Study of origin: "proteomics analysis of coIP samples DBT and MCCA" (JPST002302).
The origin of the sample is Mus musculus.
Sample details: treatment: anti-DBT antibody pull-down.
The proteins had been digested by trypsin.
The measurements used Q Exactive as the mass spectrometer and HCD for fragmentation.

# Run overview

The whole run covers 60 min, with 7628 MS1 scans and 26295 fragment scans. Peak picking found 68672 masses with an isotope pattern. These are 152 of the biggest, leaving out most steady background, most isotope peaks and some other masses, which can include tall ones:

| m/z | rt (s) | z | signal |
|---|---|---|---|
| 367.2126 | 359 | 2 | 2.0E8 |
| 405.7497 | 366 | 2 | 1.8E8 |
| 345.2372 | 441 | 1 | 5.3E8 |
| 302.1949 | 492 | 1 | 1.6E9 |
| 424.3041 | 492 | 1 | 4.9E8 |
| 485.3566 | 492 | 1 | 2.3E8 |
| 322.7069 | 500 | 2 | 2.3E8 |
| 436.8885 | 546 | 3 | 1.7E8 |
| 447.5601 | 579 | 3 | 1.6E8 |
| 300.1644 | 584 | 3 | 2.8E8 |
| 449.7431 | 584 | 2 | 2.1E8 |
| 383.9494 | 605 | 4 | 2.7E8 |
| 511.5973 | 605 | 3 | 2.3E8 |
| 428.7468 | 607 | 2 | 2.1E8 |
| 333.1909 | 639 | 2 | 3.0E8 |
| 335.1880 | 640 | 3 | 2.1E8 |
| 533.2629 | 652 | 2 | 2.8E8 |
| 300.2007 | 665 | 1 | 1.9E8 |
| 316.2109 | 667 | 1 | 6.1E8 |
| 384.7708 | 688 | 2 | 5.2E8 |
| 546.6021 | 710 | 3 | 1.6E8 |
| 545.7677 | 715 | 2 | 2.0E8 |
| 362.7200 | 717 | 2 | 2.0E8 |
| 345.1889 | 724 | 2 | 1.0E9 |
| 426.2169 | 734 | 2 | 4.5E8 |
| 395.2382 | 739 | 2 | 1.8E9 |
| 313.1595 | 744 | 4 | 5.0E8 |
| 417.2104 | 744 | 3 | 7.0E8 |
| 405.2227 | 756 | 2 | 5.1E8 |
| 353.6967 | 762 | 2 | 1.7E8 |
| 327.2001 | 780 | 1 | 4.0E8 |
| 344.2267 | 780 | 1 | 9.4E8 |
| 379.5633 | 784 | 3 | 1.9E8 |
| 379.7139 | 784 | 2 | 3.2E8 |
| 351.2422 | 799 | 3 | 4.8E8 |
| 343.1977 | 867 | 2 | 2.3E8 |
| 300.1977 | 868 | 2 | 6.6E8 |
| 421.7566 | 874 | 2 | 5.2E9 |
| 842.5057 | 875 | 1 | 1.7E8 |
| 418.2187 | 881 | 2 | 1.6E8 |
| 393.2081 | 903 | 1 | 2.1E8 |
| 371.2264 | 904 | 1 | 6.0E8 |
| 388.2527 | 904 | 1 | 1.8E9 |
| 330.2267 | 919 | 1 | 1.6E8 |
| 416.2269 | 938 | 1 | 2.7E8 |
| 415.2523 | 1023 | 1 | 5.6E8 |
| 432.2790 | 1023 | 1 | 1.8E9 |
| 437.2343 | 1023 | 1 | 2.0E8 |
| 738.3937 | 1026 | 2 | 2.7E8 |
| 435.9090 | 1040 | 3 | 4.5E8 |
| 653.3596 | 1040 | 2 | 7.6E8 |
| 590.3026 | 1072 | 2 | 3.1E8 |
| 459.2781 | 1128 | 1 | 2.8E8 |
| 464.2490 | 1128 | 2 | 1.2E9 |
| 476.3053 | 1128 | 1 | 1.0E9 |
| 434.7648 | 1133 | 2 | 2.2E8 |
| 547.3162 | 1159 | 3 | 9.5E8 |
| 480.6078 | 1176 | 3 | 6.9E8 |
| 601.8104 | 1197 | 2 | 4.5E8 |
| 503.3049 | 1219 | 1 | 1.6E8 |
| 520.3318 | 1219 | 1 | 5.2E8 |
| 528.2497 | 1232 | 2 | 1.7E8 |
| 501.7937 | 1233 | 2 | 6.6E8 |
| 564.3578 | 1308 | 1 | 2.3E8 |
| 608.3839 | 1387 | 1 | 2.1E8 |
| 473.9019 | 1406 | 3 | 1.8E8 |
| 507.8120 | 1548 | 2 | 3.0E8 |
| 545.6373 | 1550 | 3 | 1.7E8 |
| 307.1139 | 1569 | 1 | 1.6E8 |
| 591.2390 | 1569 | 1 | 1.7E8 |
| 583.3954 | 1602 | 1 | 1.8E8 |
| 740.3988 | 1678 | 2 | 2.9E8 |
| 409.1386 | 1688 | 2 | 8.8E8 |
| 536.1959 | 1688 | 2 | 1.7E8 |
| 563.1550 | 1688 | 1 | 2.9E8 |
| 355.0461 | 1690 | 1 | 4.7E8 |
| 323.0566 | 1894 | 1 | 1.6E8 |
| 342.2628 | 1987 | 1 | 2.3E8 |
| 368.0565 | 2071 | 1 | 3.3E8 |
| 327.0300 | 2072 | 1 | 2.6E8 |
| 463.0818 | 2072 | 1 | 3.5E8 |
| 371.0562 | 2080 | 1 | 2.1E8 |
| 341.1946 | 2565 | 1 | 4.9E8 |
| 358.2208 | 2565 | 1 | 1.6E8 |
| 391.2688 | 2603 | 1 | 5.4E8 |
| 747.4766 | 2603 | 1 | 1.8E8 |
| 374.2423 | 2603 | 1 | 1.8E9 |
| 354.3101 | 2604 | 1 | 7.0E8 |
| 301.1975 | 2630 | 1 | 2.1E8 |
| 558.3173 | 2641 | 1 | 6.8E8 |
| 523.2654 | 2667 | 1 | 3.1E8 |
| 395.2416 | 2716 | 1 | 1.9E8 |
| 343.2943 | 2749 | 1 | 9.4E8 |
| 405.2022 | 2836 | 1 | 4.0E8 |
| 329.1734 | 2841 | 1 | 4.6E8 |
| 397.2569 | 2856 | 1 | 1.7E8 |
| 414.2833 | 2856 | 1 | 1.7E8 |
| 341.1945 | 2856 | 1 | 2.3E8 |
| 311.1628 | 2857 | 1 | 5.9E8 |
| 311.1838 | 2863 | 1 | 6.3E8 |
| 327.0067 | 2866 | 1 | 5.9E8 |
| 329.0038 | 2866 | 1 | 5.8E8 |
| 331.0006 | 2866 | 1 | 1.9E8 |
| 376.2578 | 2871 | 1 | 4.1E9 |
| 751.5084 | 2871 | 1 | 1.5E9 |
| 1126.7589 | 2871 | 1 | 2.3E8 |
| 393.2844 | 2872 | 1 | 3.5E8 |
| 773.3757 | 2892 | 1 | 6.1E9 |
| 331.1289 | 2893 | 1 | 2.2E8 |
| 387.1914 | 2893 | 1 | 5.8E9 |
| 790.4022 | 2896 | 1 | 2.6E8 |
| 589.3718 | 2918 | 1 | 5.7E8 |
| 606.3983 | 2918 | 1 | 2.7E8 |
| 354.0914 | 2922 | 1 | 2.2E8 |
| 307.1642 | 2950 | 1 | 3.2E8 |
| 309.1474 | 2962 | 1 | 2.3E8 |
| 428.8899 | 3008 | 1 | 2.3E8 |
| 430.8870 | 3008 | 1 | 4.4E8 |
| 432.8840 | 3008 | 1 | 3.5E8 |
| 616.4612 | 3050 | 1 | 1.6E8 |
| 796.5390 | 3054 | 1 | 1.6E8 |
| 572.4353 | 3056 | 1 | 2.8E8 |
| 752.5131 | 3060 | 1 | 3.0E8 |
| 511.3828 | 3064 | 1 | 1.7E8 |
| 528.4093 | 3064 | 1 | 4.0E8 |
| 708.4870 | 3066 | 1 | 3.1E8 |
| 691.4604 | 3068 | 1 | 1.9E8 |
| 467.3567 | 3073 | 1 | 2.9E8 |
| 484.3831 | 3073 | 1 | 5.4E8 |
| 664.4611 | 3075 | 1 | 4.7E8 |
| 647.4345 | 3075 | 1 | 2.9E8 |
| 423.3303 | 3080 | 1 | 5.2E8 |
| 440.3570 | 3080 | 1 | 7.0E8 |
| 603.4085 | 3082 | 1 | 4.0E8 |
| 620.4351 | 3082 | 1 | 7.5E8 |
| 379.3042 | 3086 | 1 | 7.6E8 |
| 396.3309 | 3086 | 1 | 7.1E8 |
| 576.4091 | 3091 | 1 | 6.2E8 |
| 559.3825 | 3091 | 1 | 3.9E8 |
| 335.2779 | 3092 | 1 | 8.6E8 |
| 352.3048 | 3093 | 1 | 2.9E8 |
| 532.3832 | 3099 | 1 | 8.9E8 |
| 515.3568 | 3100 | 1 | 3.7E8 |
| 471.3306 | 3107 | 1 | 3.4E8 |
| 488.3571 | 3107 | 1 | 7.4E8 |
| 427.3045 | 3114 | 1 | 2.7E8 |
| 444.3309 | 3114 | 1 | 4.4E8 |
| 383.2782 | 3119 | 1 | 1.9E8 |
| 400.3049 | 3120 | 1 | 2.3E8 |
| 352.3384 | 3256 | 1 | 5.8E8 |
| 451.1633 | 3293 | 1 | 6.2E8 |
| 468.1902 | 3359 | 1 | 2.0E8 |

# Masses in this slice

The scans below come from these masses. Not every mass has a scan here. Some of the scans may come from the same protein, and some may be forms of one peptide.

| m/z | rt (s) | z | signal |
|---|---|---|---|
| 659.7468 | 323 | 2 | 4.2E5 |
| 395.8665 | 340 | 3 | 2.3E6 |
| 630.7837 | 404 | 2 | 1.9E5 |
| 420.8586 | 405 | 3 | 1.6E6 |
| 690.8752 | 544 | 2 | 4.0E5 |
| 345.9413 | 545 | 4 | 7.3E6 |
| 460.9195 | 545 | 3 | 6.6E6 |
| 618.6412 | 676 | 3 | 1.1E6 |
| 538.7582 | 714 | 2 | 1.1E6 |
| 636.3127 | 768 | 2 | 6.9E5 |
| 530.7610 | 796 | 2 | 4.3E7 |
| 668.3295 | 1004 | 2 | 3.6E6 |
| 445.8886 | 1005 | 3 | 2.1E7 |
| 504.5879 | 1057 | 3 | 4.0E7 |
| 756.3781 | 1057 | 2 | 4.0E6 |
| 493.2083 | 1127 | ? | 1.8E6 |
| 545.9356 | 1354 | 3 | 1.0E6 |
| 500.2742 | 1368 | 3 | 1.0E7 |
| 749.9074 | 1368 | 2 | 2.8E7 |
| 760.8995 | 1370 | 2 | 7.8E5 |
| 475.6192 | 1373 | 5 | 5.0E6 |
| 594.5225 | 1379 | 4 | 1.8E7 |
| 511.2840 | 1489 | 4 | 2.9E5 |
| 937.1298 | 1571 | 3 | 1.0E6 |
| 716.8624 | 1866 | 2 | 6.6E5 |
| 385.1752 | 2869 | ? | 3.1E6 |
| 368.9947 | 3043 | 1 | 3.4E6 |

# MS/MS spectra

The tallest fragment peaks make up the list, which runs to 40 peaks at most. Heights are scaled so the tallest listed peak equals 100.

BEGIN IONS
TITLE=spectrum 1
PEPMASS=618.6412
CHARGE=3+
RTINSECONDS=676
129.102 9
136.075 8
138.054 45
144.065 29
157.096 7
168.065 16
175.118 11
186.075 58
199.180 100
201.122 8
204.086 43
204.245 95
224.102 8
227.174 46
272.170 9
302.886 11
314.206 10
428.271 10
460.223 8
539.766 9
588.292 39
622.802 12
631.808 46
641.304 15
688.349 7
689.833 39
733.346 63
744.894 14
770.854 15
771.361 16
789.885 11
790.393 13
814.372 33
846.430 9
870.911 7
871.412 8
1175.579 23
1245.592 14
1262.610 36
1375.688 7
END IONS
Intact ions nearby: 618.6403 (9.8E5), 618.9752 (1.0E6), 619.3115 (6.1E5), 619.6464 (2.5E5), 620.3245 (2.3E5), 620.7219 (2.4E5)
Likeliest peptide: ILSPGYEATERPR with O-linked sugar of composition HexNAc1Hex1 (+365.132 Da); the site is not settled
Confidence: 0.90
Alternatives: none close
Annotated peaks: y1 175.118; y2 272.170; y3 428.271; y9 2+ 539.766; y10 1175.579; y10 2+ 588.292; y11 1262.610; y11 2+ 631.808; y12 1375.688; y12 2+ 688.349; b2 227.174; b3 314.206; y11-NH3 1245.592; y11-H2O 2+ 622.802; a2 199.180; ox HexNAc fragment 138.054; ox HexNAc fragment 144.065; ox HexNAc-2H2O 168.065; ox HexNAc-H2O 186.075; ox HexNAc 204.086; Y0 2+ 744.894; Y1 2+ 846.430; LS internal 201.122; imm(Y) 136.075

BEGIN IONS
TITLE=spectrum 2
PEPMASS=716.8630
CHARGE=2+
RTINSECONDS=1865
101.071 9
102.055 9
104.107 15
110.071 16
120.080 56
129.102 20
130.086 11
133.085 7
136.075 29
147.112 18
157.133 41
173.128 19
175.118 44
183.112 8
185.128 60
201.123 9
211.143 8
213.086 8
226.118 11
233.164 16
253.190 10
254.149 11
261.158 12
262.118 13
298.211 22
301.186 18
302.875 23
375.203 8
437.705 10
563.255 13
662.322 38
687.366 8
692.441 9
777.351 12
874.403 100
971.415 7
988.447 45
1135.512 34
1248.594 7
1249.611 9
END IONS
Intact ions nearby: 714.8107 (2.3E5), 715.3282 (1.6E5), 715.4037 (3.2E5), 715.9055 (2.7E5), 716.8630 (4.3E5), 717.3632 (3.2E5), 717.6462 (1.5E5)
Likeliest peptide: LALFNPDVSWDR
Confidence: 0.99
Alternatives: none close
Annotated peaks: y1 175.118; y4 563.255; y5 662.322; y6 777.351; y7 874.403; y7 2+ 437.705; y8 988.447; y9 1135.512; y10 1248.594; b2 185.128; b3 298.211; y8-NH3 971.415; a2 157.133; PD internal 213.086; LF-CO internal 233.164; LF internal 261.158; FN internal 262.118; LFN internal 375.203; imm(F) 120.080

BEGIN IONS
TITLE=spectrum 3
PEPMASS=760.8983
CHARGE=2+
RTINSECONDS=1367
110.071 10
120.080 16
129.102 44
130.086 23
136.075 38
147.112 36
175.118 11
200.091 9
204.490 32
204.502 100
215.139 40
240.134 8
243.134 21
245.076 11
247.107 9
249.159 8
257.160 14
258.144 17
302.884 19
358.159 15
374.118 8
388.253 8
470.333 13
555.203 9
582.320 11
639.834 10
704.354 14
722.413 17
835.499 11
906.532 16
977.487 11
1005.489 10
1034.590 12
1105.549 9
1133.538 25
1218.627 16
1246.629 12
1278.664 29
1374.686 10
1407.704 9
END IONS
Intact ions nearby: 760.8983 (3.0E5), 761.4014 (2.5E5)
Likeliest peptide: none found

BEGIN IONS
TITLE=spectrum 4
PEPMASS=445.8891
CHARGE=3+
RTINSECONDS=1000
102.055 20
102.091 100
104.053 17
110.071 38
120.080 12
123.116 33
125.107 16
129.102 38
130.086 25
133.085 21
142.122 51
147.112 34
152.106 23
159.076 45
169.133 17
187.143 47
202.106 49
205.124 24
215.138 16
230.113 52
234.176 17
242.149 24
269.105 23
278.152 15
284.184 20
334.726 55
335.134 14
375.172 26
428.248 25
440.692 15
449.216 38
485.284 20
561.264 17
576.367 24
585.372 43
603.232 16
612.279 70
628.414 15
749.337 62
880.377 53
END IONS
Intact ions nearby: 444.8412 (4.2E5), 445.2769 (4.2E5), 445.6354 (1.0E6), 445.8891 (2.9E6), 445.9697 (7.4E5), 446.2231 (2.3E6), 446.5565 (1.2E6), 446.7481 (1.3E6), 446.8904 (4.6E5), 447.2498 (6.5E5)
Likeliest peptide: LTGAIMHYGNMK
Confidence: 0.99
Alternatives: none close
Annotated peaks: y1 147.112; y2 278.152; y4 449.216; y5 612.279; y6 749.337; y6 2+ 375.172; y7 880.377; y7 2+ 440.692; y10 2+ 561.264; b2 215.138; y1-H2O 129.102; y1-NH3 130.086; a2 187.143; TGA internal 230.113; GAI internal 242.149; YGN internal 335.134; imm(M) 104.053; imm(H) 110.071

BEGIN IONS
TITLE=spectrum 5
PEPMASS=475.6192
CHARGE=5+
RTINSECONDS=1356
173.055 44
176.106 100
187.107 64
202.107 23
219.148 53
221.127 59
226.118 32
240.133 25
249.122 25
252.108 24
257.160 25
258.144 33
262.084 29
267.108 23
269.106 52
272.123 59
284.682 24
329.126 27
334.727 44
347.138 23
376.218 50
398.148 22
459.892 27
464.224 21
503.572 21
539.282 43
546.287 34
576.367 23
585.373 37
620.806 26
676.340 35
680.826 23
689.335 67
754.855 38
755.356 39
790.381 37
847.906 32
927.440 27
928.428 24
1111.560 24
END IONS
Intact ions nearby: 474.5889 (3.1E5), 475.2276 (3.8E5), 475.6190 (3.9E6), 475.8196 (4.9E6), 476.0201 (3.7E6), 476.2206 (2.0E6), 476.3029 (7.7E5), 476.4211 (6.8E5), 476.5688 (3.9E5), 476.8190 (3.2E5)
Likeliest peptide: GDVFTC[Carbamidomethyl]SVMHEALHNHYTQK
Confidence: 0.99
Alternatives: none close
Annotated peaks: y3 376.218; y4 539.282; y5 676.340; y5 3+ 226.118; y6 790.381; y7 927.440; y7 2+ 464.224; y9 1111.560; y10 2+ 620.806; y11 2+ 689.335; y11 3+ 459.892; y12 2+ 754.855; y12 3+ 503.572; y14 2+ 847.906; b2 173.055; b3 272.123; y2-H2O 257.160; y2-NH3 258.144; y11-NH3 2+ 680.826; SV internal 187.107; FT-CO internal 221.127; FT internal 249.122; HN internal 252.108; TC[Carbamidomethyl] internal 262.084; HE internal 267.108; MH internal 269.106; C[Carbamidomethyl]SV-H2O internal 329.126; C[Carbamidomethyl]SV internal 347.138; MHE internal 398.148; y12 2+ iso1 755.356

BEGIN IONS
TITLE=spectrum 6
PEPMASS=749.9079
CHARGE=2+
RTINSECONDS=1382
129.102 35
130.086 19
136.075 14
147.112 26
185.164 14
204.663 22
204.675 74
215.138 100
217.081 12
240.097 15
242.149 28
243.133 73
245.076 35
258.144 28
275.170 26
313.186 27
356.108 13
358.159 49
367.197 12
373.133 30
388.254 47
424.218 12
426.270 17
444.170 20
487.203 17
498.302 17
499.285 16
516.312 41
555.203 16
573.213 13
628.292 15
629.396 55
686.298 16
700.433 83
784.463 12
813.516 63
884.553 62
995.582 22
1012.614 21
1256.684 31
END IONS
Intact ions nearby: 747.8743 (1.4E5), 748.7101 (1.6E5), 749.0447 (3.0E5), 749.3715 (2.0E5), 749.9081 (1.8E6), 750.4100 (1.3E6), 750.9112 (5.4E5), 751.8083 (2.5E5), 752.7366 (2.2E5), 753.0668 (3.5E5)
Likeliest peptide: IEDEQALALQLQK
Confidence: 0.99
Alternatives: none close
Annotated peaks: y1 147.112; y2 275.170; y3 388.254; y4 516.312; y5 629.396; y6 700.433; y7 813.516; y8 884.553; y9 1012.614; y11 1256.684; b2 243.133; b3 358.159; b4 487.203; b6 686.298; y1-H2O 129.102; y1-NH3 130.086; y2-NH3 258.144; y4-H2O 498.302; y4-NH3 499.285; y9-NH3 995.582; a2 215.138; ED-CO internal 217.081; LQ internal 242.149; ED internal 245.076; QAL internal 313.186; DEQ internal 373.133; LALQ internal 426.270; DEQA internal 444.170

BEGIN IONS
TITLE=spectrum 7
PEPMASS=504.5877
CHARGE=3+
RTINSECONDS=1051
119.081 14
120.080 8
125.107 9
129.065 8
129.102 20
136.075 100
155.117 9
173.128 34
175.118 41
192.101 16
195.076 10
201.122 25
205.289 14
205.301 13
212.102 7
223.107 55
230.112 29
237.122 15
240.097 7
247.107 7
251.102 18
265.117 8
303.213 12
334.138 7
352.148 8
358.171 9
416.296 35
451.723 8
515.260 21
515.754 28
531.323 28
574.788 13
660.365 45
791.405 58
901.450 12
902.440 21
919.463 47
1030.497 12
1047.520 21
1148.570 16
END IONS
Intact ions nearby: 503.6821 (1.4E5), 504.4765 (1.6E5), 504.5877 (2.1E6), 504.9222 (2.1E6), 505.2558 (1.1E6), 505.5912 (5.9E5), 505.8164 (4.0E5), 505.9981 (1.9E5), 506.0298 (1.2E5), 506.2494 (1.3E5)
Likeliest peptide: LSYTQQMEDLKR
Confidence: 0.99
Alternatives: none close
Annotated peaks: y1 175.118; y2 303.213; y3 416.296; y4 531.323; y5 660.365; y6 791.405; y7 919.463; y8 1047.520; y9 1148.570; y9 2+ 574.788; b2 201.122; y7-H2O 901.450; y7-NH3 902.440; y7-NH3 2+ 451.723; y8-NH3 1030.497; y8-H2O 2+ 515.260; y8-NH3 2+ 515.754; a2 173.128; TQ-H2O internal 212.102; SY-CO internal 223.107; TQ internal 230.112; YT-CO internal 237.122; YT-H2O internal 247.107; SY internal 251.102; YT internal 265.117; SYT-H2O internal 334.138; SYT internal 352.148; TQQ internal 358.171; imm(Y) 136.075

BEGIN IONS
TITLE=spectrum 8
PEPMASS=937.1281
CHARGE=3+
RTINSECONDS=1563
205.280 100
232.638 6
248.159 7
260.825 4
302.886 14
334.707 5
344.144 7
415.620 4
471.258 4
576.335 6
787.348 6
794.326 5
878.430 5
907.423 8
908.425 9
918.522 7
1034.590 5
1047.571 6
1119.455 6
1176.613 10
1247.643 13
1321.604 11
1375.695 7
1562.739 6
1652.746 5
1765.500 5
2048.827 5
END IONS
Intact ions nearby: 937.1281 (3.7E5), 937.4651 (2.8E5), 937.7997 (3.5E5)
Likeliest peptide: ALQEAHQQ[Deamidated]ALDDLQAEEDKVNTLTK
Confidence: 0.35
Alternatives: ALQEAHQ[Deamidated]QALDDLQAEEDKVNTLTK (prob. 0.30); ALQ[Deamidated]EAHQQALDDLQAEEDKVNTLTK (prob. 0.20)
The fragments leave the site open.
Annotated peaks (top candidate): y2 248.159; y5 576.335; y8 918.522; y9 1047.571; y10 1176.613; y11 1247.643; y12 1375.695; b8 907.423; b12 1321.604; b14 1562.739; LDD internal 344.144; b8 iso1 908.425

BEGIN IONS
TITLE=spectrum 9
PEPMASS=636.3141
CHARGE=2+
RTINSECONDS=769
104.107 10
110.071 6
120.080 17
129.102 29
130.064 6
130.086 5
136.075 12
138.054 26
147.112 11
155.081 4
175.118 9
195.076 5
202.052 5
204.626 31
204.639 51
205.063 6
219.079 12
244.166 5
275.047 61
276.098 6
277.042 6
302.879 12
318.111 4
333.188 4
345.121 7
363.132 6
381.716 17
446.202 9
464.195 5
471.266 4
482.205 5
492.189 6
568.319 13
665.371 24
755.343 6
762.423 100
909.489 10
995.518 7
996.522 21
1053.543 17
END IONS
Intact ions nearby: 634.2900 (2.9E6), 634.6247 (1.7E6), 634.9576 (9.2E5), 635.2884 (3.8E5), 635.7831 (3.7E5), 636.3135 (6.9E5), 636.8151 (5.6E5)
Likeliest peptide: AM[Oxidation]GSFPPPPQAR
Confidence: 0.99
Alternatives: none close
Annotated peaks: y1 175.118; y4 471.266; y5 568.319; y6 665.371; y6 2+ 333.188; y7 762.423; y7 2+ 381.716; y8 909.489; y9 996.522; y10 1053.543; b2 219.079; b3 276.098; b4 363.132; b2-CH4SO 155.081; b4-H2O 345.121; b5-CH4SO 446.202; b5-H2O 492.189; M[Oxidation]G internal 205.063; imm(F) 120.080

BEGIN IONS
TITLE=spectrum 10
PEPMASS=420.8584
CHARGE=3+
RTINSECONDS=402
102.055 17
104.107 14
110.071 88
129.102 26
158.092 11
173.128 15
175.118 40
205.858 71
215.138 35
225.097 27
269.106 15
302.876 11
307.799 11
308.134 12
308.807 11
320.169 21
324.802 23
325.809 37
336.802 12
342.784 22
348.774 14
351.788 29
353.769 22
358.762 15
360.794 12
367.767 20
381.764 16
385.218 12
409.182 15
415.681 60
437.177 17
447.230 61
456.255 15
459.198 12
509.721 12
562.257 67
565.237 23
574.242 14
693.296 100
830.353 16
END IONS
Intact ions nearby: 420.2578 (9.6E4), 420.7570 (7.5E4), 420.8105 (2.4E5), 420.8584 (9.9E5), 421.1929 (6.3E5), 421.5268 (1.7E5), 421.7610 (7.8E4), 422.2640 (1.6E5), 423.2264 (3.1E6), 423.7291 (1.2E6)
Likeliest peptide: IETSHMDGTNR
Confidence: 0.99
Alternatives: none close
Annotated peaks: y1 175.118; y4 447.230; y5 562.257; y6 693.296; y7 830.353; y7 2+ 415.681; y8 2+ 459.198; y9 2+ 509.721; y10 2+ 574.242; y1-NH3 158.092; y10-H2O 2+ 565.237; a2 215.138; SH internal 225.097; HM internal 269.106; imm(E) 102.055; imm(H) 110.071

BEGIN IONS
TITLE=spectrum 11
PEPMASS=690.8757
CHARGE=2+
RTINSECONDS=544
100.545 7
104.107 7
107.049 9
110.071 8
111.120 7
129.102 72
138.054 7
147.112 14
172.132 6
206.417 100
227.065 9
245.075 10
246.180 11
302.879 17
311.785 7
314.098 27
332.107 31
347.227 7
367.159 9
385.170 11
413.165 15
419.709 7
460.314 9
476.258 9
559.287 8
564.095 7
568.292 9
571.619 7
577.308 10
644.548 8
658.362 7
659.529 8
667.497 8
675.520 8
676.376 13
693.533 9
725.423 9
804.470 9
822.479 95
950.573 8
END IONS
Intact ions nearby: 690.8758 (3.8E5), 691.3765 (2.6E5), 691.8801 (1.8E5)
Likeliest peptide: EDSVKPGAHLTVK
Confidence: 0.99
Alternatives: none close
Annotated peaks: y1 147.112; y2 246.180; y3 347.227; y4 460.314; y7 725.423; y8 822.479; y9 950.573; b2 245.075; b3 332.107; b11 2+ 568.292; y1-H2O 129.102; y8-H2O 804.470; b2-H2O 227.065; b3-H2O 314.098; b4-H2O 413.165; b11-H2O 2+ 559.287; PGAHL internal 476.258; PGAHLT internal 577.308; imm(H) 110.071

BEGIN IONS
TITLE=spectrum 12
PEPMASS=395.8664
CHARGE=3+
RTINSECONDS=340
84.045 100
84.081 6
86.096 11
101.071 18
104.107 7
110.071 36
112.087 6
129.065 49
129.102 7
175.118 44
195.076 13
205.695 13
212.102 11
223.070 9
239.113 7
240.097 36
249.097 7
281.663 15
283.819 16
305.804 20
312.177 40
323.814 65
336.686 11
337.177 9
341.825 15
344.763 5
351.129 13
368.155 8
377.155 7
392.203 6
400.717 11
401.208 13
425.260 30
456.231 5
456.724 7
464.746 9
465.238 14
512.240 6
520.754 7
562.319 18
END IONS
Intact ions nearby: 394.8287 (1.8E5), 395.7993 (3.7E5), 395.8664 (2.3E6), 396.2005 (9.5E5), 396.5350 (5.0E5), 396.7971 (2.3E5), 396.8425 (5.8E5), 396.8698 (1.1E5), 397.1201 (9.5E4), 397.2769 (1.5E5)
Likeliest peptide: [Gln->pyro-Glu]-QQQQQHLHR
Confidence: 0.99
Alternatives: none close
Annotated peaks: y1 175.118; y2 312.177; y3 425.260; y4 562.319; y4 2+ 281.663; b2 240.097; b3 368.155; y5-NH3 2+ 337.177; y6-NH3 2+ 401.208; y7-NH3 2+ 465.238; b2-NH3 223.070; b3-NH3 351.129; a1 84.045; a2 212.102; imm(L/I) 86.096; imm(Q) 101.071; imm(H) 110.071; imm(R-NH3) 112.087

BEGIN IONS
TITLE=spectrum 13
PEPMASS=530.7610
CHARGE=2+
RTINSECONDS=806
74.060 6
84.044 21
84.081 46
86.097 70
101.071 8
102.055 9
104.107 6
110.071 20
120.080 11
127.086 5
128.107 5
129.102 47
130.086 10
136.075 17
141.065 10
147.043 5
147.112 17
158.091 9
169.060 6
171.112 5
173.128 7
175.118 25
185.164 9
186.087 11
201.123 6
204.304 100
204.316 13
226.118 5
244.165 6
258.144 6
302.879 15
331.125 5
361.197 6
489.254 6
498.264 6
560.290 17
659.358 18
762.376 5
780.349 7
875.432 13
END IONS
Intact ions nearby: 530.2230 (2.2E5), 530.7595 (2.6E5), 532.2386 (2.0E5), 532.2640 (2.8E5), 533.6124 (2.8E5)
Likeliest peptide: ANSEVAQWR
Confidence: 0.99
Alternatives: none close
Annotated peaks: y1 175.118; y2 361.197; y3 489.254; y4 560.290; y5 659.358; y7 875.432; b2 186.087; b2-NH3 169.060; a2 158.091; imm(E-H2O) 84.044; imm(Q) 101.071; imm(E) 102.055

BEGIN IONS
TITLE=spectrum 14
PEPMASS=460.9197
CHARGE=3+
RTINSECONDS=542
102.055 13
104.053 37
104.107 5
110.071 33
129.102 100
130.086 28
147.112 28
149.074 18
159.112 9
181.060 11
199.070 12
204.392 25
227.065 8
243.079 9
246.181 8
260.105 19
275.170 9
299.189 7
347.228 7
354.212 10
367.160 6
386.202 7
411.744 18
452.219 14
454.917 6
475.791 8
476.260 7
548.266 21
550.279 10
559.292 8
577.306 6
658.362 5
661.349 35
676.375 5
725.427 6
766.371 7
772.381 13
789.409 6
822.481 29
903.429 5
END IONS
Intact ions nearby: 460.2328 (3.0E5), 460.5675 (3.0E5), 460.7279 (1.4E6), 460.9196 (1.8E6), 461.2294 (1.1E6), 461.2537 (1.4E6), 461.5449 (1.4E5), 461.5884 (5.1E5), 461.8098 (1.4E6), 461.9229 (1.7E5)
Same neutral mass as scan 11, at another charge and at about the same time. Shared peaks include scan 11's y1, y2, y3, y7 and y8.
Likeliest peptide: EDSVKPGAHLTVK
Confidence: 0.99
Alternatives: none close
Annotated peaks: y1 147.112; y2 246.181; y3 347.228; y5 2+ 299.189; y7 725.427; y8 822.481; y8 2+ 411.744; y9 2+ 475.791; y1-H2O 129.102; y1-NH3 130.086; y7-H2O 2+ 354.212; b2-H2O 227.065; b8-H2O 766.371; b9-H2O 903.429; b9-H2O 2+ 452.219; a1 102.055; parent-H2O 3+ 454.917; PGAHL internal 476.260; PGAHLT internal 577.306; imm(H) 110.071

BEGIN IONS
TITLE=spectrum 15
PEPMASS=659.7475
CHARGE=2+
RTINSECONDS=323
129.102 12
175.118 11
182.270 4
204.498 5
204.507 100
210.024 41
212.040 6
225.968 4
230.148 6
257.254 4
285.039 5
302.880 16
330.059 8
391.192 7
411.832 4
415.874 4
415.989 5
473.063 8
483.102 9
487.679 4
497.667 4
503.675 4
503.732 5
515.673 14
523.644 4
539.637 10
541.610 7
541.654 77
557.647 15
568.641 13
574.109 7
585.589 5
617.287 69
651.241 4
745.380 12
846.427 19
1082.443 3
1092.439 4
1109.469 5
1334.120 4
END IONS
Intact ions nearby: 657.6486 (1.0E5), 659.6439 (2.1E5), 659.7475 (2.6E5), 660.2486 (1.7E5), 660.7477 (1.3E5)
Likeliest peptide: no reliable match

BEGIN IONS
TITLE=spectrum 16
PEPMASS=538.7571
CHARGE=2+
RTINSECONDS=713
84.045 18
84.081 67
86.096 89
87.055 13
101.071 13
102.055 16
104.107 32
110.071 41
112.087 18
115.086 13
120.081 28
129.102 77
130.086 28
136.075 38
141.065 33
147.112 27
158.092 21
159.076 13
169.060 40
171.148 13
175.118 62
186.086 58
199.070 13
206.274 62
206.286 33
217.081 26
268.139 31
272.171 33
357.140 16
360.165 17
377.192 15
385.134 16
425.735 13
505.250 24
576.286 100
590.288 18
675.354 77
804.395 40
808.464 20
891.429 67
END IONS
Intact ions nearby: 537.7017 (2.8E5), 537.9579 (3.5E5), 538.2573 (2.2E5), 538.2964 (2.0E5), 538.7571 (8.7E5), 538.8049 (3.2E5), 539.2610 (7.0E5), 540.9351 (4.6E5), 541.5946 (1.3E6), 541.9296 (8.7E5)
Relative to scan 13, this peptide measures about 15.99 Da heavier. Recurring here: that scan's b2 and y1. Moved by the same mass: scan 13's y2 to 377.192, y3 to 505.250, y4 to 576.286, y5 to 675.354, y7 to 891.429.
Likeliest peptide: ANSEVAQW[Oxidation]R
Confidence: 0.90
Alternatives: none close
Annotated peaks: y1 175.118; y2 377.192; y3 505.250; y4 576.286; y5 675.354; y6 804.395; y7 891.429; b2 186.086; y2-NH3 360.165; b2-NH3 169.060; b4-NH3 385.134; a2 158.092; imm(E-H2O) 84.045; imm(N) 87.055; imm(Q) 101.071; imm(E) 102.055; imm(R-NH3) 112.087

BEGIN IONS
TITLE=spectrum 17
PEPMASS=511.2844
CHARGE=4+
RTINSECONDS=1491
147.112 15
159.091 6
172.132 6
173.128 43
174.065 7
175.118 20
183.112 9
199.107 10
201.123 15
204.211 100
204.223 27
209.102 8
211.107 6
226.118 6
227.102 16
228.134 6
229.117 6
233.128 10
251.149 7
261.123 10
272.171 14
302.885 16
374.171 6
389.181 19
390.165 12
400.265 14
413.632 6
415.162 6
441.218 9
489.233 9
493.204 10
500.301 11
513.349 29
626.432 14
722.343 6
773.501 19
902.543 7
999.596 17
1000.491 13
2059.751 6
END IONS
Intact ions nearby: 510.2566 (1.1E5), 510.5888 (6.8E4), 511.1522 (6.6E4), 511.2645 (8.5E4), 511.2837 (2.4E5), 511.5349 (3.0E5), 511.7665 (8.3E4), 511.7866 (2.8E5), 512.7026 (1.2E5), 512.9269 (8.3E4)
Likeliest peptide: LNEDHLLHAPEFIIKPR
Confidence: 0.99
Alternatives: none close
Annotated peaks: y1 175.118; y2 272.171; y3 400.265; y4 513.349; y5 626.432; y6 773.501; y7 902.543; y8 999.596; y8 2+ 500.301; b2 228.134; b6 722.343; b2-NH3 211.107; PEF internal 374.171

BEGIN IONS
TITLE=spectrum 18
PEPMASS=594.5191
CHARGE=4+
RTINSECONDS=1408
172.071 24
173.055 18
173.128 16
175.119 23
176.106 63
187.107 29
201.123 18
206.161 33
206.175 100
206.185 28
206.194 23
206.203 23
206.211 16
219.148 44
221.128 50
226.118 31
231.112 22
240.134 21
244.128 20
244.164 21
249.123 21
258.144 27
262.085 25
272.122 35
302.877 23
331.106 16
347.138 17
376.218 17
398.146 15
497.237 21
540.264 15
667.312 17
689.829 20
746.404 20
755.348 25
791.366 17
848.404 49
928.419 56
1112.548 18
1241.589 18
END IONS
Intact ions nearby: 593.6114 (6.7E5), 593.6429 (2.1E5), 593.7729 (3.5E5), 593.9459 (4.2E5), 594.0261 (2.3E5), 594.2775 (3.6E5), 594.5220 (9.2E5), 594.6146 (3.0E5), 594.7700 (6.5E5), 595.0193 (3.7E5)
Likeliest peptide: GDVFTC[Carbamidomethyl]SVMHEALHN[Deamidated]HYTQK
Confidence: 0.45
Alternatives: GDVFTC[Carbamidomethyl]SVMHEALHNHYTQ[Deamidated]K (prob. 0.40)
The fragments leave the site open.
Annotated peaks (top candidate): y3 376.218; y5 3+ 226.118; y6 791.366; y7 928.419; y9 1112.548; y10 1241.589; y11 2+ 689.829; y12 2+ 755.348; y14 2+ 848.404; b2 173.055; b3 272.122; y2-NH3 258.144; a3 244.128; C[Carbamidomethyl]SV internal 347.138; MHE internal 398.146

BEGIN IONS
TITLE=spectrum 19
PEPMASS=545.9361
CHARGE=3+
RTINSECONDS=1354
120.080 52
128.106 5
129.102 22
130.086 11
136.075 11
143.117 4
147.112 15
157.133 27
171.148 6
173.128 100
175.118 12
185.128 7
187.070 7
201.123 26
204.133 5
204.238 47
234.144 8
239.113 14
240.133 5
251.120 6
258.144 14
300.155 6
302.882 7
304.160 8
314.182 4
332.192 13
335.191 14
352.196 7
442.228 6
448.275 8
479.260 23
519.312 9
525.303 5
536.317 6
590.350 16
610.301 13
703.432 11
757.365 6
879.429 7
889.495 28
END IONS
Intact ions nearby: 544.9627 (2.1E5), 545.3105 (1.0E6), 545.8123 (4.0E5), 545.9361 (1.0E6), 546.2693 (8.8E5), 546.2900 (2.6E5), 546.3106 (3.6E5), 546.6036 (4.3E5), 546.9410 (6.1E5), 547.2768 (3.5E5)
Likeliest peptide: AITHLNNN[Deamidated]FMFGQK
Confidence: 0.35
Alternatives: AITHLNN[Deamidated]NFMFGQK (prob. 0.30); AITHLN[Deamidated]NNFMFGQK (prob. 0.30)
The fragments leave the site open.
Annotated peaks (top candidate): y1 147.112; y3 332.192; y4 479.260; y4 2+ 240.133; y5 610.301; y6 757.365; b2 185.128; b5 536.317; b8 879.429; y1-H2O 129.102; y1-NH3 130.086; y2-NH3 258.144; y3-H2O 314.182; a2 157.133; ITH internal 352.196; imm(F) 120.080

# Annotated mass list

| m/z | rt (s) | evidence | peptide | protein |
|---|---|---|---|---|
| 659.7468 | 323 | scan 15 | unknown | - |
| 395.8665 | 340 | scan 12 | [Gln->pyro-Glu]-QQQQQHLHR | Fam120c |
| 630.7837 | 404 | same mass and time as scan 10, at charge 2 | IETSHMDGTNR | Nid1 |
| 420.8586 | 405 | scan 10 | IETSHMDGTNR | Nid1 |
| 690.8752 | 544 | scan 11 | EDSVKPGAHLTVK | Hnrnpa3 |
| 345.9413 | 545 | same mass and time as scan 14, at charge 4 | EDSVKPGAHLTVK | Hnrnpa3 |
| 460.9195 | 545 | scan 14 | EDSVKPGAHLTVK | Hnrnpa3 |
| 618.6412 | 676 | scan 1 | ILSPGYEATERPR, carrying O-linked sugar of composition HexNAc1Hex1 (+365.132 Da) at an undetermined site | Nid1 |
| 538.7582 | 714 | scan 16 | ANSEVAQW[Oxidation]R | Myh6 (or a close relative) |
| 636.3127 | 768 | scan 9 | AM[Oxidation]GSFPPPPQAR | Fam120c |
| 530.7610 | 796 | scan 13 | ANSEVAQWR | Myh6 (or a close relative) |
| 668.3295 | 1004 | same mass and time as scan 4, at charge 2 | LTGAIMHYGNMK | Myh6 |
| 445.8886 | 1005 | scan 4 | LTGAIMHYGNMK | Myh6 |
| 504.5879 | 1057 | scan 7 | LSYTQQMEDLKR | Myh6 |
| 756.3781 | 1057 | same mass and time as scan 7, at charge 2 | LSYTQQMEDLKR | Myh6 |
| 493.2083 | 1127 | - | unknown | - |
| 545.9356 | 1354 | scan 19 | AITHLNNN[Deamidated]FMFGQK (site uncertain) | Hnrnpl |
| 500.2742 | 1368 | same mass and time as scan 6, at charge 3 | IEDEQALALQLQK | Myh6 |
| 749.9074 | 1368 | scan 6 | IEDEQALALQLQK | Myh6 |
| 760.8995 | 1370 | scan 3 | unknown | - |
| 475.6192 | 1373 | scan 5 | GDVFTC[Carbamidomethyl]SVMHEALHNHYTQK | - |
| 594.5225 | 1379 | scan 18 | GDVFTC[Carbamidomethyl]SVMHEALHN[Deamidated]HYTQK (site uncertain) | - |
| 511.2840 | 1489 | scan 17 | LNEDHLLHAPEFIIKPR | Myom1 |
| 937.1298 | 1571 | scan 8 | ALQEAHQQ[Deamidated]ALDDLQAEEDKVNTLTK (site uncertain) | Myh6 (or a close relative) |
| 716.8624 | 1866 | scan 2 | LALFNPDVSWDR | Ndufa4 |
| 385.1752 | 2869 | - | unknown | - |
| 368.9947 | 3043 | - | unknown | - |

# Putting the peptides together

- Scans 1 and 10: 2 peptides of Nidogen-1 (Nid1, P10493). These scans cover residues 329-341 and 1088-1098 of its 1245 residues.
- Scans 4, 6, 7, 8, 13 and 16: 5 peptides of Myosin-6 (Myh6, Q02566). These scans cover residues 353-364, 1000-1024, 1096-1108, 1308-1319 and 1366-1374 of its 1938 residues. 2 of the peptides could also come from a close relative.
- Scans 9 and 12: 2 peptides of Constitutive coactivator of PPAR-gamma-like protein 2 (Fam120c, Q8C3F2). These scans cover residues 33-41 and 925-936 of its 1091 residues.